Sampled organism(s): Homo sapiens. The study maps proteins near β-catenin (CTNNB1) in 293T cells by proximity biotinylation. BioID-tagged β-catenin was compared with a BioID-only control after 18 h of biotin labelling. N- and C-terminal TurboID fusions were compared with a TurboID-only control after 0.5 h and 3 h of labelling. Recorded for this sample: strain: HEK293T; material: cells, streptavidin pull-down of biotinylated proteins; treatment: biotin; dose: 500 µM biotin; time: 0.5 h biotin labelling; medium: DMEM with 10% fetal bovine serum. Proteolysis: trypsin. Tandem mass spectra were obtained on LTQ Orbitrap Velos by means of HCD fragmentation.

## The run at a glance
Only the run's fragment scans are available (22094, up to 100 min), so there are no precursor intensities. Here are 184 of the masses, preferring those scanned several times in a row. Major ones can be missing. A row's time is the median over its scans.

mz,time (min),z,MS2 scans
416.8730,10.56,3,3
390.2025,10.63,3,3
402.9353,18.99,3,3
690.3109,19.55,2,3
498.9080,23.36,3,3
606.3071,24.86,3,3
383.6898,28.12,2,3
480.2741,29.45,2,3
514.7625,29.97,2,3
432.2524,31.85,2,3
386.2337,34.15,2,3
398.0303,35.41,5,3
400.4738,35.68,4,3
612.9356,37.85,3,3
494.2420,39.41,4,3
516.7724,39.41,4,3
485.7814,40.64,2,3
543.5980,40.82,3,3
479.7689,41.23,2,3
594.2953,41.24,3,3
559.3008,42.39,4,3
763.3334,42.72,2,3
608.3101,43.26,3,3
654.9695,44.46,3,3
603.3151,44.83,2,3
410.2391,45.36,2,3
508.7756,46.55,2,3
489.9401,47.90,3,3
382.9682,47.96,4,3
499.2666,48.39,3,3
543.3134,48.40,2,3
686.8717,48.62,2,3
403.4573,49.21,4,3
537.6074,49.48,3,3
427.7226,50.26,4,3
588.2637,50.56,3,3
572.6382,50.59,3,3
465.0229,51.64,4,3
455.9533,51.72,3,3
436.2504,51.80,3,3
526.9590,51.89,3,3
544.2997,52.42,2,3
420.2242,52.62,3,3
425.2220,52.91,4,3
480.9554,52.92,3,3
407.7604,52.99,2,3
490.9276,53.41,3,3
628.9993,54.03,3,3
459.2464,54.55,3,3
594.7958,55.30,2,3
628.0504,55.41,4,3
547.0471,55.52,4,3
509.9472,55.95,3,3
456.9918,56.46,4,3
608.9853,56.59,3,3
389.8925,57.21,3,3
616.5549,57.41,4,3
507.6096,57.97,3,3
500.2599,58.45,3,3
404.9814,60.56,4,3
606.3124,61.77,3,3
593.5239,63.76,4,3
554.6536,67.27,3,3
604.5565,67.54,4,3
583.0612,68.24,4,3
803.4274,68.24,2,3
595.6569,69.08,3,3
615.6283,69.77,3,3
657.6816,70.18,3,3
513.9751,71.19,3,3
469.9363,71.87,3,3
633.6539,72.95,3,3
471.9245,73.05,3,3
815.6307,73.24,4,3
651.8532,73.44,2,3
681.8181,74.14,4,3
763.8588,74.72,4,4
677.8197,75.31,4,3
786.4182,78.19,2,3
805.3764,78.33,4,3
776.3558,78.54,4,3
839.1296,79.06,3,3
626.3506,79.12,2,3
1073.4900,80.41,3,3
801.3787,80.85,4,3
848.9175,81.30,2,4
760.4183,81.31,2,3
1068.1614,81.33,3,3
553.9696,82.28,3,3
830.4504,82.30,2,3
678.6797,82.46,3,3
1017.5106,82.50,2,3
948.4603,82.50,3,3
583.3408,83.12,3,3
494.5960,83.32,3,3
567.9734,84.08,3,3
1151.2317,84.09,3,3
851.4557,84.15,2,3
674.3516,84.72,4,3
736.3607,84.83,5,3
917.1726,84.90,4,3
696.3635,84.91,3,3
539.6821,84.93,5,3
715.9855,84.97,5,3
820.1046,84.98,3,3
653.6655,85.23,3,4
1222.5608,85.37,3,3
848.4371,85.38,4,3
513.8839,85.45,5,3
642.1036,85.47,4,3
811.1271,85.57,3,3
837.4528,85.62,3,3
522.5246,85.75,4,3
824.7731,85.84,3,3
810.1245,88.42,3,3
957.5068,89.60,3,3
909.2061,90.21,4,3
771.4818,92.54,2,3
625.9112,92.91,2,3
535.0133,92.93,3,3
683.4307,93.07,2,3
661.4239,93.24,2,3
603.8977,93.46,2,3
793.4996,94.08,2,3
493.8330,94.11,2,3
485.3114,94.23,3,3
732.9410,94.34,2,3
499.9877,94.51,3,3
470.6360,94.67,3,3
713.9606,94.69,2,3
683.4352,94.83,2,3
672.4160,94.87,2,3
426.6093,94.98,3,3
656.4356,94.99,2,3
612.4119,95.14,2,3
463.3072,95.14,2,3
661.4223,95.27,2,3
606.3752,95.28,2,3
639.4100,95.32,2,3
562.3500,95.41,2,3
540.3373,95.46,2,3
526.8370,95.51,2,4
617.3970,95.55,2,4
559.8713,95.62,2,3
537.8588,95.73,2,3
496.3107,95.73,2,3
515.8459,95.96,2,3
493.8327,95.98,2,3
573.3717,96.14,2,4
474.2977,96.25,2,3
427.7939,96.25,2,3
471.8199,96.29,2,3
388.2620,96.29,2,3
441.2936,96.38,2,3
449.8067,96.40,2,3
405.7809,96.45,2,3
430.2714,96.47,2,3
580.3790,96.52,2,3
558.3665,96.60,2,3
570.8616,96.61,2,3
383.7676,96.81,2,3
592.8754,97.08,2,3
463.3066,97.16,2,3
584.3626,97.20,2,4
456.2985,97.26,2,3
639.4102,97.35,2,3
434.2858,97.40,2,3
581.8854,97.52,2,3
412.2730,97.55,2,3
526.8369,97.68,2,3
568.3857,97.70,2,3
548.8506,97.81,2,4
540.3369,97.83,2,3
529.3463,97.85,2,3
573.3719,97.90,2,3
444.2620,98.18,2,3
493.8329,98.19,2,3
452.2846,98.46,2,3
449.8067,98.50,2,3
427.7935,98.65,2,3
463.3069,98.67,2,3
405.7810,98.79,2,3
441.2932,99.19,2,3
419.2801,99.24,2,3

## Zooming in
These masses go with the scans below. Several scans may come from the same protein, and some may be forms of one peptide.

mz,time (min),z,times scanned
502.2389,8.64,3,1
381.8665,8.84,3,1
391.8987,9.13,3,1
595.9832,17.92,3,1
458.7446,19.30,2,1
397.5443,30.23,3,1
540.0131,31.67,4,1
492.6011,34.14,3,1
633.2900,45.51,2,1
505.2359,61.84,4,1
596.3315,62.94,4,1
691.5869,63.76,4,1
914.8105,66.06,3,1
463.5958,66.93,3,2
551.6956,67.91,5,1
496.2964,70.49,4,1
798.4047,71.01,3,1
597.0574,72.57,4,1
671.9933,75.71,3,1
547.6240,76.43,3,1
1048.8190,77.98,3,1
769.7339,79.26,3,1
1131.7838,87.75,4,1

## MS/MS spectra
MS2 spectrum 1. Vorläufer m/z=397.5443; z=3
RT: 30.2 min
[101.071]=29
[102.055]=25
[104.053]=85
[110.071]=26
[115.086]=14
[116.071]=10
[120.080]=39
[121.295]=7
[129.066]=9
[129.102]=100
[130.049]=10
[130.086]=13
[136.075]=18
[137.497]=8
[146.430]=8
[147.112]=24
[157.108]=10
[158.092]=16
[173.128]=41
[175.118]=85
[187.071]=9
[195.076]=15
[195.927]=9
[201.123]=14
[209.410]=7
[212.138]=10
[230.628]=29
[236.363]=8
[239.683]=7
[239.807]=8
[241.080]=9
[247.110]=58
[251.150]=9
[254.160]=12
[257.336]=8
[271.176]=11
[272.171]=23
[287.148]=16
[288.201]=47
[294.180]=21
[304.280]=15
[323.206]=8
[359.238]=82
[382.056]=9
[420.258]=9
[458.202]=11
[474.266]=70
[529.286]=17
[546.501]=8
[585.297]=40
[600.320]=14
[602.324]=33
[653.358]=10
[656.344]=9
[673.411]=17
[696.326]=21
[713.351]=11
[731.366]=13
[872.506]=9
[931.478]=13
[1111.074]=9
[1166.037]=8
Proposed peptide: MKSLEQDALR [98%]
Protein: Protein scribble homolog (SCRIB, Q14160)
Explained peaks:
immonium Q 101.071
immonium E 102.055
immonium M 104.053
y1-H2O 157.108
y1-NH3 158.092
y1 175.118
y2-NH3 271.176
y2 288.201
y3 359.238
y4 474.266
y5-NH3 585.297
y5 602.324
y6-H2O 713.351
y6 731.366
y8 931.478

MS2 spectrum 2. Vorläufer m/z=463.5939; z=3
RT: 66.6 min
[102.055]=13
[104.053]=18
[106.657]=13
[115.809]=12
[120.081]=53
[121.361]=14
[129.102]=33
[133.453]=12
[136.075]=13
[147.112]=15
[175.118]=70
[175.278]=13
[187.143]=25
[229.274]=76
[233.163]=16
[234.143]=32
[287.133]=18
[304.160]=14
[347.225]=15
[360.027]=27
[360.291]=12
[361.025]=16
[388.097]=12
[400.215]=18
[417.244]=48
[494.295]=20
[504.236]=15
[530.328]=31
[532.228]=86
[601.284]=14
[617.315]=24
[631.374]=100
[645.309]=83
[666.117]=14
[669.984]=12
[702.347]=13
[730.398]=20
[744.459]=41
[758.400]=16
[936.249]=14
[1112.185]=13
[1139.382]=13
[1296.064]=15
Proposed peptide: RC[+57.0215]NTLITLIER [99%]
Protein: SWI/SNF-related matrix-associated actin-dependent regulator of chromatin subfamily A member 5 (SMARCA5, O60264)
Explained peaks:
immonium E 102.055
y1 175.118
y2-NH3 287.133
y2 304.160
y3-NH3 400.215
y3 417.244
a4 504.236
y4 530.328
b4 532.228
a5 617.315
y5 631.374
b5 645.309
a6 730.398
y6 744.459
b6 758.400

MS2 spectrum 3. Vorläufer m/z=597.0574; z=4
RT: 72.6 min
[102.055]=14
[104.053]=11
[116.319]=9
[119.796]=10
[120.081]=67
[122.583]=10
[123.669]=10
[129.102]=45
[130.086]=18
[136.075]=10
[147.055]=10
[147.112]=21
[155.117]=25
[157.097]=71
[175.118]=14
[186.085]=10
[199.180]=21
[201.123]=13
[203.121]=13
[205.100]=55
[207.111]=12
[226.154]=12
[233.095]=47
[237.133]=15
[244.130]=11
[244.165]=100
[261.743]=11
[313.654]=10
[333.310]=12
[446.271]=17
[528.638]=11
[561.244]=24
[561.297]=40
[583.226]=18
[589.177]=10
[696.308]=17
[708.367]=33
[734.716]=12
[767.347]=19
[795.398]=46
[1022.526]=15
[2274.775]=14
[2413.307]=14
Proposed peptide: no confident match

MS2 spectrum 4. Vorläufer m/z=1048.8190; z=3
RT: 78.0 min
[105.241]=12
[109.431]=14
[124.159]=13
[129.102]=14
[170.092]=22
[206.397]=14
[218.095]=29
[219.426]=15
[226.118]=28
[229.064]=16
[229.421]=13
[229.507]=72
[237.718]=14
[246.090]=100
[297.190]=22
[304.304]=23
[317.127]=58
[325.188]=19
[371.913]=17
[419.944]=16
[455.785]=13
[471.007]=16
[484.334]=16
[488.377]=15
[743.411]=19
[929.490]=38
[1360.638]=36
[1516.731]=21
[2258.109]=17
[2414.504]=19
Proposed peptide: NMAPGAVC[+57.0215]SPGESKELGVGQMDWGNNLGLR [60%]
Protein: 182 kDa tankyrase-1-binding protein (TNKS1BP1, Q9C0C2), if the peptide is right
Explained peaks:
a2 218.095
int APG 226.118
b2-NH3 229.064
b2 246.090
b3 317.127
int PGAV 325.188
y7 743.411
y8 929.490
y12 1360.638
y14 1516.731

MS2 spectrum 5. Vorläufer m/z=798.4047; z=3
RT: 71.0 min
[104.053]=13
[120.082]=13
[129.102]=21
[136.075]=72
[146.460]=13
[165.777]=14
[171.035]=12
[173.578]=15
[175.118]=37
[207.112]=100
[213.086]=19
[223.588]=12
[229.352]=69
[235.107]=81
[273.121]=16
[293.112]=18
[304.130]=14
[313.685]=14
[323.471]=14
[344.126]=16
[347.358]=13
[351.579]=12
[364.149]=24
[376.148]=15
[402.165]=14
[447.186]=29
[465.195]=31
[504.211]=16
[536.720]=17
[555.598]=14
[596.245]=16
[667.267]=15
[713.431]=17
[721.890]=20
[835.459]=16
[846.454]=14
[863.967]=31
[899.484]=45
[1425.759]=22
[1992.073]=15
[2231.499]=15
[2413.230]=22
Proposed peptide: AYETMAGAGVPFSANGRPLASGIR [90%]
Protein: Metastasis-associated protein MTA2 (MTA2, O94776)
Explained peaks:
immonium M 104.053
immonium F 120.082
immonium Y 136.075
y1 175.118
a2 207.112
b2 235.107
int YE 293.112
int TMA 304.130
b3 364.149
b4-H2O 447.186
b4 465.195
b6 667.267
y7 713.431
y14^2 721.890
y17^2 835.459
y18^2 863.967
y19^2 899.484
y14-NH3 1425.759

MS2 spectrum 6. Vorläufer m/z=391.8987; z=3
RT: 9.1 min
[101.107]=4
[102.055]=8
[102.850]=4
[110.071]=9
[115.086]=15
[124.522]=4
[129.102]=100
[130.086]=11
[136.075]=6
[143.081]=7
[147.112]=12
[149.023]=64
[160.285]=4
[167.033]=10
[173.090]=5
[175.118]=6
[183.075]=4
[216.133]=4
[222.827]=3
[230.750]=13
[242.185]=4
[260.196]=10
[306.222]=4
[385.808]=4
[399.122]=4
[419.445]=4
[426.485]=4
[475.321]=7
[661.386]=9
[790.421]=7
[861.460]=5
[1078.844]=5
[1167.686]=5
Proposed peptide: LKAAEADSKLK [99%]
Protein: Metastasis-associated protein MTA2 (MTA2, O94776)
Explained peaks:
immonium K 101.107
immonium E 102.055
y1-H2O 129.102
y1-NH3 130.086
y1 147.112
b2 242.185
y2 260.196
y4 475.321
y6 661.386
y7 790.421
y8 861.460

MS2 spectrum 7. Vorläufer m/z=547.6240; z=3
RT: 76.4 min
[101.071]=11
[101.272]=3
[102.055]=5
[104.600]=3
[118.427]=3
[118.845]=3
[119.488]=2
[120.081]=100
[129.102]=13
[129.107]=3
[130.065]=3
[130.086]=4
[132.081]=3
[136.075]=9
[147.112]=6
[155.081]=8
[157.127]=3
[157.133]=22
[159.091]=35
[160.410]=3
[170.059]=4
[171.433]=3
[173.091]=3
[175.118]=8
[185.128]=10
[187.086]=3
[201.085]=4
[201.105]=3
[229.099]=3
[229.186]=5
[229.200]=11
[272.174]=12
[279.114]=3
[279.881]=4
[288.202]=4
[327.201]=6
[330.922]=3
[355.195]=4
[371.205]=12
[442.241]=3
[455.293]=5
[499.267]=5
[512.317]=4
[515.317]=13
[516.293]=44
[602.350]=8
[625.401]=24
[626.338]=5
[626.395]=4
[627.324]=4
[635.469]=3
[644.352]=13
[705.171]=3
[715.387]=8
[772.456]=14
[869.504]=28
Proposed peptide: ALWLAENQAQPMLR [99%]
Protein: Protein scribble homolog (SCRIB, Q14160)
Explained peaks:
immonium Q 101.071
immonium E 102.055
a2 157.133
immonium W 159.091
y1 175.118
b2 185.128
y2 288.202
b3 371.205
y4-NH3 499.267
y4 516.293
y5-NH3 627.324
y5 644.352
y6 715.387

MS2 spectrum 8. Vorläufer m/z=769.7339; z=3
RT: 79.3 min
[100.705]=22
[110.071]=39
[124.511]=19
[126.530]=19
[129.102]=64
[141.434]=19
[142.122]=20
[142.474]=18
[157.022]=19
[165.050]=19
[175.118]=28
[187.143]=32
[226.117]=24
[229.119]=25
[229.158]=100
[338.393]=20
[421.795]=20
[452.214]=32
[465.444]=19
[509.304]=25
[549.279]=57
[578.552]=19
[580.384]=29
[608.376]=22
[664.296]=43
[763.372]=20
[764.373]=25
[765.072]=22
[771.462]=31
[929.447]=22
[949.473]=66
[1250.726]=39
Proposed peptide: LTGMAFRVPTANVSVVDLTC[+57.0215]R [90%]
Protein: Glyceraldehyde-3-phosphate dehydrogenase (GAPDH, P04406)
Explained peaks:
y1 175.118
a2 187.143
y4 549.279
y6 763.372
y8 949.473

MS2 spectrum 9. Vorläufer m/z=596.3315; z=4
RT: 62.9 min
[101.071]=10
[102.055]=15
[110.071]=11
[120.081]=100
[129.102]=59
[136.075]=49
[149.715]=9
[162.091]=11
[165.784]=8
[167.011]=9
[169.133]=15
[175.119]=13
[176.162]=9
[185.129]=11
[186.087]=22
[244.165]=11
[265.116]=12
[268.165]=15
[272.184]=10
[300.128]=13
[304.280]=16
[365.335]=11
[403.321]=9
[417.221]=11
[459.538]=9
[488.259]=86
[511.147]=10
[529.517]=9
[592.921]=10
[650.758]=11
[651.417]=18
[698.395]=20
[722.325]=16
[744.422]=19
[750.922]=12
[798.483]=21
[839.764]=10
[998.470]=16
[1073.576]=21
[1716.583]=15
Proposed peptide: RPYAPINANAIKAEC[+57.0215]SIRLPK [90%]
Protein: Metastasis-associated protein MTA2 (MTA2, O94776)
Explained peaks:
immonium E 102.055
y1-H2O 129.102
immonium Y 136.075
y2 244.165
int NAN 300.128
b3 417.221
b4 488.259
b6 698.395
y9 1073.576

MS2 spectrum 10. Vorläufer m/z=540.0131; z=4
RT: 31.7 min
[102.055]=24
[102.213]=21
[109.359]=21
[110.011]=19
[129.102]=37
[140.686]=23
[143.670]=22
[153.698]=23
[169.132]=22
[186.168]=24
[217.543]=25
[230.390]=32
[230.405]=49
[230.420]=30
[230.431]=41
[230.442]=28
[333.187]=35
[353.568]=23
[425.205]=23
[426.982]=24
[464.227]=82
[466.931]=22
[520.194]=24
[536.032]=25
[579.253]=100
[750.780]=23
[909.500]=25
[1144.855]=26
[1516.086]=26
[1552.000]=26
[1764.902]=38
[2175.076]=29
Proposed peptide: TAGRPGKENINDEPVDMSAR [60%]
Protein: Transcriptional repressor p66-beta (GATAD2B, Q8WXI9), if the peptide is right
Explained peaks:
immonium E 102.055
y3 333.187
y4 464.227
y5 579.253

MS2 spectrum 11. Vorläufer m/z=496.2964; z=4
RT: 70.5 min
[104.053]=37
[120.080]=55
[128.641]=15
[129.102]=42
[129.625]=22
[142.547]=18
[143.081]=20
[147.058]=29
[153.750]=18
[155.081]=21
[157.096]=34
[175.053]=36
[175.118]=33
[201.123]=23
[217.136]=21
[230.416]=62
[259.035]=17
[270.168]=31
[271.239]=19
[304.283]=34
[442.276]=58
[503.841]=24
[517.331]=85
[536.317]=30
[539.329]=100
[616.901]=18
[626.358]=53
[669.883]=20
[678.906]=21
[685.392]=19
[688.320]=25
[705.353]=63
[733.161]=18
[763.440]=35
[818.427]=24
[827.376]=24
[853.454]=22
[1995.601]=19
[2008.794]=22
Proposed peptide: RGGGLRLPLLPPESPGPLR [90%]
Protein: Protein scribble homolog (SCRIB, Q14160)
Explained peaks:
y1 175.118
y5^2 270.168
y4 442.276
b10^2 517.331
y5 539.329
y6 626.358
b13^2 678.906

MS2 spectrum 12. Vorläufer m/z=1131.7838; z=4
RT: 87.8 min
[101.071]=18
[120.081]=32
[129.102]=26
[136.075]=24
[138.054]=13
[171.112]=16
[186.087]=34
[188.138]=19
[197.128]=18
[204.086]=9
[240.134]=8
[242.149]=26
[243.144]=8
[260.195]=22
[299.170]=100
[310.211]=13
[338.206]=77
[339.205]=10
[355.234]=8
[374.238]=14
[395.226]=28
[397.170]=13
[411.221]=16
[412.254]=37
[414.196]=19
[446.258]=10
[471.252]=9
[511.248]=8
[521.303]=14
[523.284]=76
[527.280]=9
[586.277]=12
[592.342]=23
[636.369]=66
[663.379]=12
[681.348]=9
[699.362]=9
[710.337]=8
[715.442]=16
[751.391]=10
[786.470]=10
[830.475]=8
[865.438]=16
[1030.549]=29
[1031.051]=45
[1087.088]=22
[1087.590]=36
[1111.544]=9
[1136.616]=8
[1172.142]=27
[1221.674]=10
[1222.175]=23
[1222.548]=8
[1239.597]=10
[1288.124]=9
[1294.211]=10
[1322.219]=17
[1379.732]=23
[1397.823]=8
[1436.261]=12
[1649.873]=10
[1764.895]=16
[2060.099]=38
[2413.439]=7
Proposed peptide: LQIQC[+57.0215]VVEDDKVGTDM[+15.9949]LEEQITAFEDYVQSM[+15.9949]DVAAFNKI [60%]
Protein: Elongation factor 1-beta (EEF1B2, P24534), if the peptide is right
Explained peaks:
immonium Q 101.071
immonium F 120.081
immonium Y 136.075
b2 242.149
y2 260.195
b3-NH3 338.206
b3 355.234
y3 374.238
y4 521.303
y5 592.342
y6 663.379
y10 1111.544
y11 1239.597

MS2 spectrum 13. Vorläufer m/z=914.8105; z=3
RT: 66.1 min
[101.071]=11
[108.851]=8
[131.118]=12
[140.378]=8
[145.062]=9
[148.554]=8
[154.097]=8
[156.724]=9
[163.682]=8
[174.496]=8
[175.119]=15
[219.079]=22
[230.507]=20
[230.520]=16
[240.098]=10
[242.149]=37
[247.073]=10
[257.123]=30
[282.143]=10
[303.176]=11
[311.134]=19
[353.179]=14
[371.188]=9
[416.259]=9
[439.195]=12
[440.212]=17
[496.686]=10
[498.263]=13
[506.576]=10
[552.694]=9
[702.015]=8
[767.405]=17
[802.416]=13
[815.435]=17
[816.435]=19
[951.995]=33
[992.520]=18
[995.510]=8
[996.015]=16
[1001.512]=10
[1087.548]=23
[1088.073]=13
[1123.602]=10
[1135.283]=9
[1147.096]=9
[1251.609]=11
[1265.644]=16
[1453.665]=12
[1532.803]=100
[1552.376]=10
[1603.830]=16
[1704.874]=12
Proposed peptide: LQQQAALSPTTAPAVSSVSKQETIMR [90%]
Protein: Transcriptional repressor p66-beta (GATAD2B, Q8WXI9)
Explained peaks:
immonium Q 101.071
y1 175.119
b2 242.149
b3-NH3 353.179
int PTTA 371.188
b4 498.263
y15^2 802.416
y18^2 951.995
y8 992.520
y19^2 995.510
y19^2 isotope 996.015
y11 1265.644
y14 1532.803
y15 1603.830
y16 1704.874

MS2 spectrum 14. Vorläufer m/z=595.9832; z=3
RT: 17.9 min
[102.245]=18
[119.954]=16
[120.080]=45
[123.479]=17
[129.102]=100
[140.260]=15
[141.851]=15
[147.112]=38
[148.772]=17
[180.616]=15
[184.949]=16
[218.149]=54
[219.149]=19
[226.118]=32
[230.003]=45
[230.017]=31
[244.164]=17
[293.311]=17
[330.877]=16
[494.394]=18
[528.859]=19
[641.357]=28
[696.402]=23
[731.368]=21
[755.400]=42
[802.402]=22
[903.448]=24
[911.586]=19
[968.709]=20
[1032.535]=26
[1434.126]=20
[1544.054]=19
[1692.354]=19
Proposed peptide: RIEELNKTANGNVEAK [90%]
Protein: Metastasis-associated protein MTA2 (MTA2, O94776) (or a close relative)
Explained peaks:
y1-H2O 129.102
y1 147.112
y2 218.149
b5 641.357
y7 731.368
b6 755.400
y8 802.402
y9 903.448

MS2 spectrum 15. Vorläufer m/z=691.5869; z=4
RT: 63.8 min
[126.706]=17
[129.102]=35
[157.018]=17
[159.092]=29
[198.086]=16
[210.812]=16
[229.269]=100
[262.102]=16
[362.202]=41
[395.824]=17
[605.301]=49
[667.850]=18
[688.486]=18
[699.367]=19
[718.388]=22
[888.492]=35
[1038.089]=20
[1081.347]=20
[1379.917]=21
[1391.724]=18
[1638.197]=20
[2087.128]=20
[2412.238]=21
Proposed peptide: RGAGAELKDTQSPSTC[+57.0215]SEGLLGWSQK [60%]
Protein: 182 kDa tankyrase-1-binding protein (TNKS1BP1, Q9C0C2), if the peptide is right
Explained peaks:
y1-H2O 129.102
immonium W 159.092
y3 362.202
y5 605.301
y6 718.388
y8 888.492

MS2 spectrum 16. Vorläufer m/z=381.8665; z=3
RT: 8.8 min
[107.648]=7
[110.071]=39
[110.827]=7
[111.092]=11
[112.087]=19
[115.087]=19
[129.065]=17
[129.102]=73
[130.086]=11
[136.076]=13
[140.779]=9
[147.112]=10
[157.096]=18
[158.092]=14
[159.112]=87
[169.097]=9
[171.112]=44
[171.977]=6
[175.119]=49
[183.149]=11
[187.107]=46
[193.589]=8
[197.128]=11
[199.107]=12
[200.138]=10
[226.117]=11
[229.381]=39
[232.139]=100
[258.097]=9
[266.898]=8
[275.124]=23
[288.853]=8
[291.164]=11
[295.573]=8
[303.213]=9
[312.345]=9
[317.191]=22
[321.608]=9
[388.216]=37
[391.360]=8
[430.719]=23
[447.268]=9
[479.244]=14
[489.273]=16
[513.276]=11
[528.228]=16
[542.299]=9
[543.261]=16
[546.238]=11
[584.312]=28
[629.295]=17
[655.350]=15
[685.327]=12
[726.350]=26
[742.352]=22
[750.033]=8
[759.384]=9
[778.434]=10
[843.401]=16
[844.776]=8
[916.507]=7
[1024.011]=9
Proposed peptide: VSPTGAAGRDGR [99%]
Protein: Protein scribble homolog (SCRIB, Q14160)
Explained peaks:
immonium R-NH3 112.087
y1-NH3 158.092
a2 159.112
b2-H2O 169.097
y1 175.119
b2 187.107
y2 232.139
y9^2 430.719
y10^2 479.244
y5-NH3 543.261
y8-NH3 742.352
y8 759.384
y9-NH3 843.401

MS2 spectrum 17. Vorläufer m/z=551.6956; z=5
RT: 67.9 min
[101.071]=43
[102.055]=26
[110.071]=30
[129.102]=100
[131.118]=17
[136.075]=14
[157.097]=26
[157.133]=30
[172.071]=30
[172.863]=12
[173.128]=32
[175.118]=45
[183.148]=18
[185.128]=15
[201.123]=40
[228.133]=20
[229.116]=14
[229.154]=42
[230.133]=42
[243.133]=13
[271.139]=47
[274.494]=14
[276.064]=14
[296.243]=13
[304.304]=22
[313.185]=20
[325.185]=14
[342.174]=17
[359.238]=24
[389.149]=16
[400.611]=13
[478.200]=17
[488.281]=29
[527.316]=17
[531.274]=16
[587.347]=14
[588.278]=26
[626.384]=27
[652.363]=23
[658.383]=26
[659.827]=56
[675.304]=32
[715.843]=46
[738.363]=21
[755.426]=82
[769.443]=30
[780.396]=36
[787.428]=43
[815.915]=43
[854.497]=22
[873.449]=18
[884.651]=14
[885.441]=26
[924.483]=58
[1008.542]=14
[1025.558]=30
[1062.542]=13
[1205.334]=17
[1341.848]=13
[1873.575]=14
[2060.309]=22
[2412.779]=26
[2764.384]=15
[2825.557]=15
Proposed peptide: VGDKLLEVNGVALQGAEHHEAVEALR [99%]
Protein: Protein scribble homolog (SCRIB, Q14160)
Explained peaks:
immonium Q 101.071
immonium E 102.055
immonium H 110.071
a2 129.102
b2 157.097
int AL-CO 157.133
int NG 172.071
y1 175.118
int AL 185.128
int EV-CO 201.123
int GVA 228.133
int EV 229.116
int LE 243.133
int VNG 271.139
int ALQ 313.185
int NGVA 342.174
y3 359.238
y4 488.281
y9^2 531.274
y5 587.347
b6 626.384
y6 658.383
y12^2 659.827
b7 755.426
y14^2 780.396
y7 787.428
y15^2 815.915
b8 854.497
y17-NH3^2 885.441
y8 924.483
b10-NH3 1008.542
b10 1025.558

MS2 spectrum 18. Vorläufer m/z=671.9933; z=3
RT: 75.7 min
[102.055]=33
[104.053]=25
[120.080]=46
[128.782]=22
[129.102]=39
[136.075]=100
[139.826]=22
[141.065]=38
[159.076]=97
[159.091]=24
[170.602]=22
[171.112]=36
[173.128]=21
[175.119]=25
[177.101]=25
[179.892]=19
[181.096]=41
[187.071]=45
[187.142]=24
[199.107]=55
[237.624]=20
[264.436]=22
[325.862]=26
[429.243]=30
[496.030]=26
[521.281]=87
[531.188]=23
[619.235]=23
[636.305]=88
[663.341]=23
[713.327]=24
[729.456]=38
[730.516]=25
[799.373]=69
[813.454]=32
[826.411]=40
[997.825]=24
Proposed peptide: GEPIRLFGETDYDAFQR [90%]
Protein: Pre-mRNA-splicing factor 18 (PRPF18, Q99633)
Explained peaks:
immonium E 102.055
immonium F 120.080
immonium Y 136.075
a2 159.076
y1 175.119
b2 187.071
y4 521.281
y5 636.305
y6 799.373
b7 813.454

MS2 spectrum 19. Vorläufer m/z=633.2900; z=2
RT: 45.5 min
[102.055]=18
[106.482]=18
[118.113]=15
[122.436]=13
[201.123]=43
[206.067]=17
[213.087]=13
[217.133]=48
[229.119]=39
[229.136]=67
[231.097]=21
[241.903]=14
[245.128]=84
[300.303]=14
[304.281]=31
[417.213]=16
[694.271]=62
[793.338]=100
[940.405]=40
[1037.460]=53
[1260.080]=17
Proposed peptide: VEPFVC[+57.0215]AQC[+57.0215]R [90%]
Protein: Transcriptional repressor p66-beta (GATAD2B, Q8WXI9)
Explained peaks:
immonium E 102.055
a2 201.123
int PF-CO 217.133
b2 229.119
int PF 245.128
y5 694.271
y6 793.338
y7 940.405
y8 1037.460

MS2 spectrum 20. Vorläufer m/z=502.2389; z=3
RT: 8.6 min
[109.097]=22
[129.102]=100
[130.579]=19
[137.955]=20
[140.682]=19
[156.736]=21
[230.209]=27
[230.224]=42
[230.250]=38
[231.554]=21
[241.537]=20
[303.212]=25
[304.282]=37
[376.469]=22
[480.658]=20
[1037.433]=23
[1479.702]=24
Proposed peptide: KLEPC[+57.0215]DSNEEKR [60%]
Protein: Axin-1 (AXIN1, O15169), if the peptide is right
Explained peaks:
y2 303.212
y8 1037.433

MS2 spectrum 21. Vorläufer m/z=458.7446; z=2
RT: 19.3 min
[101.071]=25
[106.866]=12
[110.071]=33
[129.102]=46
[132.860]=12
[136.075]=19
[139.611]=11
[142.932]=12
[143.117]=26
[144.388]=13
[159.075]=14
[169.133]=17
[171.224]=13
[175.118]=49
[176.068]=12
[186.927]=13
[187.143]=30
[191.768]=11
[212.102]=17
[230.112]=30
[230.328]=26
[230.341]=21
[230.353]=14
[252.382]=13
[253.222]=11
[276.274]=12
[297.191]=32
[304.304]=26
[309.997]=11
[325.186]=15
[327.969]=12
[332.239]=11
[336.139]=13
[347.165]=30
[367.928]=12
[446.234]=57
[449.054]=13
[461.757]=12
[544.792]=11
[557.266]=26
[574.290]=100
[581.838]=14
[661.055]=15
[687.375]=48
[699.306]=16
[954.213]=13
Proposed peptide: AGTLQVGDR [99%]
Protein: Protein scribble homolog (SCRIB, Q14160)
Explained peaks:
a2 101.071
y1 175.118
b3-H2O 212.102
b3 230.112
b4-H2O 325.186
y3 347.165
y4 446.234
y5-NH3 557.266
y5 574.290
y6 687.375

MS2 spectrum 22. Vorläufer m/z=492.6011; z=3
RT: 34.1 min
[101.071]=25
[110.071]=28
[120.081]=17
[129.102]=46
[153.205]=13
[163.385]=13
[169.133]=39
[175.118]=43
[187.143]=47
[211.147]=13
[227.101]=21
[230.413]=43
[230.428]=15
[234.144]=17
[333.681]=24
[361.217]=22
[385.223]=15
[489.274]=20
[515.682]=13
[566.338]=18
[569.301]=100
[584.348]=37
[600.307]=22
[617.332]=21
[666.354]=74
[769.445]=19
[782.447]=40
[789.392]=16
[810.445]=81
Proposed peptide: LRVQSPEPPAPER [90%]
Protein: Protein scribble homolog (SCRIB, Q14160)
Explained peaks:
immonium Q 101.071
y1 175.118
int PE 227.101
y6^2 333.681
b5-H2O 566.338
y5 569.301
b5 584.348
y6 666.354
a7 782.447
b7 810.445

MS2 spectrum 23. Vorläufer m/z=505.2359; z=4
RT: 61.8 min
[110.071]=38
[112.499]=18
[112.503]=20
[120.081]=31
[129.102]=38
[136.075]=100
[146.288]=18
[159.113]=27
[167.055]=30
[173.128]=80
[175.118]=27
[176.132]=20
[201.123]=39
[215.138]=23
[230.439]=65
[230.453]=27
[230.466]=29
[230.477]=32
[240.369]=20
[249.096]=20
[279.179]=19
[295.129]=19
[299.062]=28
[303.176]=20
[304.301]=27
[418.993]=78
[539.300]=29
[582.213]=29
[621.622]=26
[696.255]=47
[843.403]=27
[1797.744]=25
Proposed peptide: DAHEENPESILDEHVQR [90%]
Protein: Axin-1 (AXIN1, O15169)
Explained peaks:
immonium H 110.071
y1 175.118
y2 303.176
y4 539.300
b5 582.213
b6 696.255

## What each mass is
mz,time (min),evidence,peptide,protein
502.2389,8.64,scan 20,KLEPC[+57.0215]DSNEEKR (uncertain),"AXIN1, if the peptide is right"
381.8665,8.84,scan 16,VSPTGAAGRDGR,SCRIB
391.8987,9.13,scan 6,LKAAEADSKLK,MTA2
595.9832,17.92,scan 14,RIEELNKTANGNVEAK,MTA2 (or a close relative)
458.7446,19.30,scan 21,AGTLQVGDR,SCRIB
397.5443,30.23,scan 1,MKSLEQDALR,SCRIB
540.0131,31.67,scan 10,TAGRPGKENINDEPVDMSAR (uncertain),"GATAD2B, if the peptide is right"
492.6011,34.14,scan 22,LRVQSPEPPAPER,SCRIB
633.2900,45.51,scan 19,VEPFVC[+57.0215]AQC[+57.0215]R,GATAD2B
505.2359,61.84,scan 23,DAHEENPESILDEHVQR,AXIN1
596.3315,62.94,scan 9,RPYAPINANAIKAEC[+57.0215]SIRLPK,MTA2
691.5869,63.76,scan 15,RGAGAELKDTQSPSTC[+57.0215]SEGLLGWSQK (uncertain),"TNKS1BP1, if the peptide is right"
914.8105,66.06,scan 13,LQQQAALSPTTAPAVSSVSKQETIMR,GATAD2B
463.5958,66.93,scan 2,RC[+57.0215]NTLITLIER,SMARCA5
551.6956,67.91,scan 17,VGDKLLEVNGVALQGAEHHEAVEALR,SCRIB
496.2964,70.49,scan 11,RGGGLRLPLLPPESPGPLR,SCRIB
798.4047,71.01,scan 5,AYETMAGAGVPFSANGRPLASGIR,MTA2
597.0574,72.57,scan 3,unknown,-
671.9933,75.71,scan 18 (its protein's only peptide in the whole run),GEPIRLFGETDYDAFQR,PRPF18 (rests on one peptide)
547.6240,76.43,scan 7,ALWLAENQAQPMLR,SCRIB
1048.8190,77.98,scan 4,NMAPGAVC[+57.0215]SPGESKELGVGQMDWGNNLGLR (uncertain),"TNKS1BP1, if the peptide is right"
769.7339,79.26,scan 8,LTGMAFRVPTANVSVVDLTC[+57.0215]R,GAPDH
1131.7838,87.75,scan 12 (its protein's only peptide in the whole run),LQIQC[+57.0215]VVEDDKVGTDM[+15.9949]LEEQITAFEDYVQSM[+15.9949]DVAAFNKI (uncertain),"EEF1B2, if the peptide is right (rests on one peptide)"

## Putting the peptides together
- Scans 1, 7, 11, 16, 17, 21 and 22: 7 peptides of Protein scribble homolog (SCRIB, Q14160). These scans cover residues 384-397, 776-801, 840-858, 906-914, 1139-1150, 1471-1483 and 1506-1515 of its 1655 residues.
- Scans 5, 6, 9 and 14: 4 peptides of Metastasis-associated protein MTA2 (MTA2, O94776). These scans cover residues 26-41, 322-332, 481-501 and 561-584 of its 668 residues. 1 of the peptides could also come from a close relative.
- Scans 13 and 19: 2 peptides of Transcriptional repressor p66-beta (GATAD2B, Q8WXI9). These scans cover residues 415-424 and 479-504 of its 593 residues. Scan 10 may belong here too.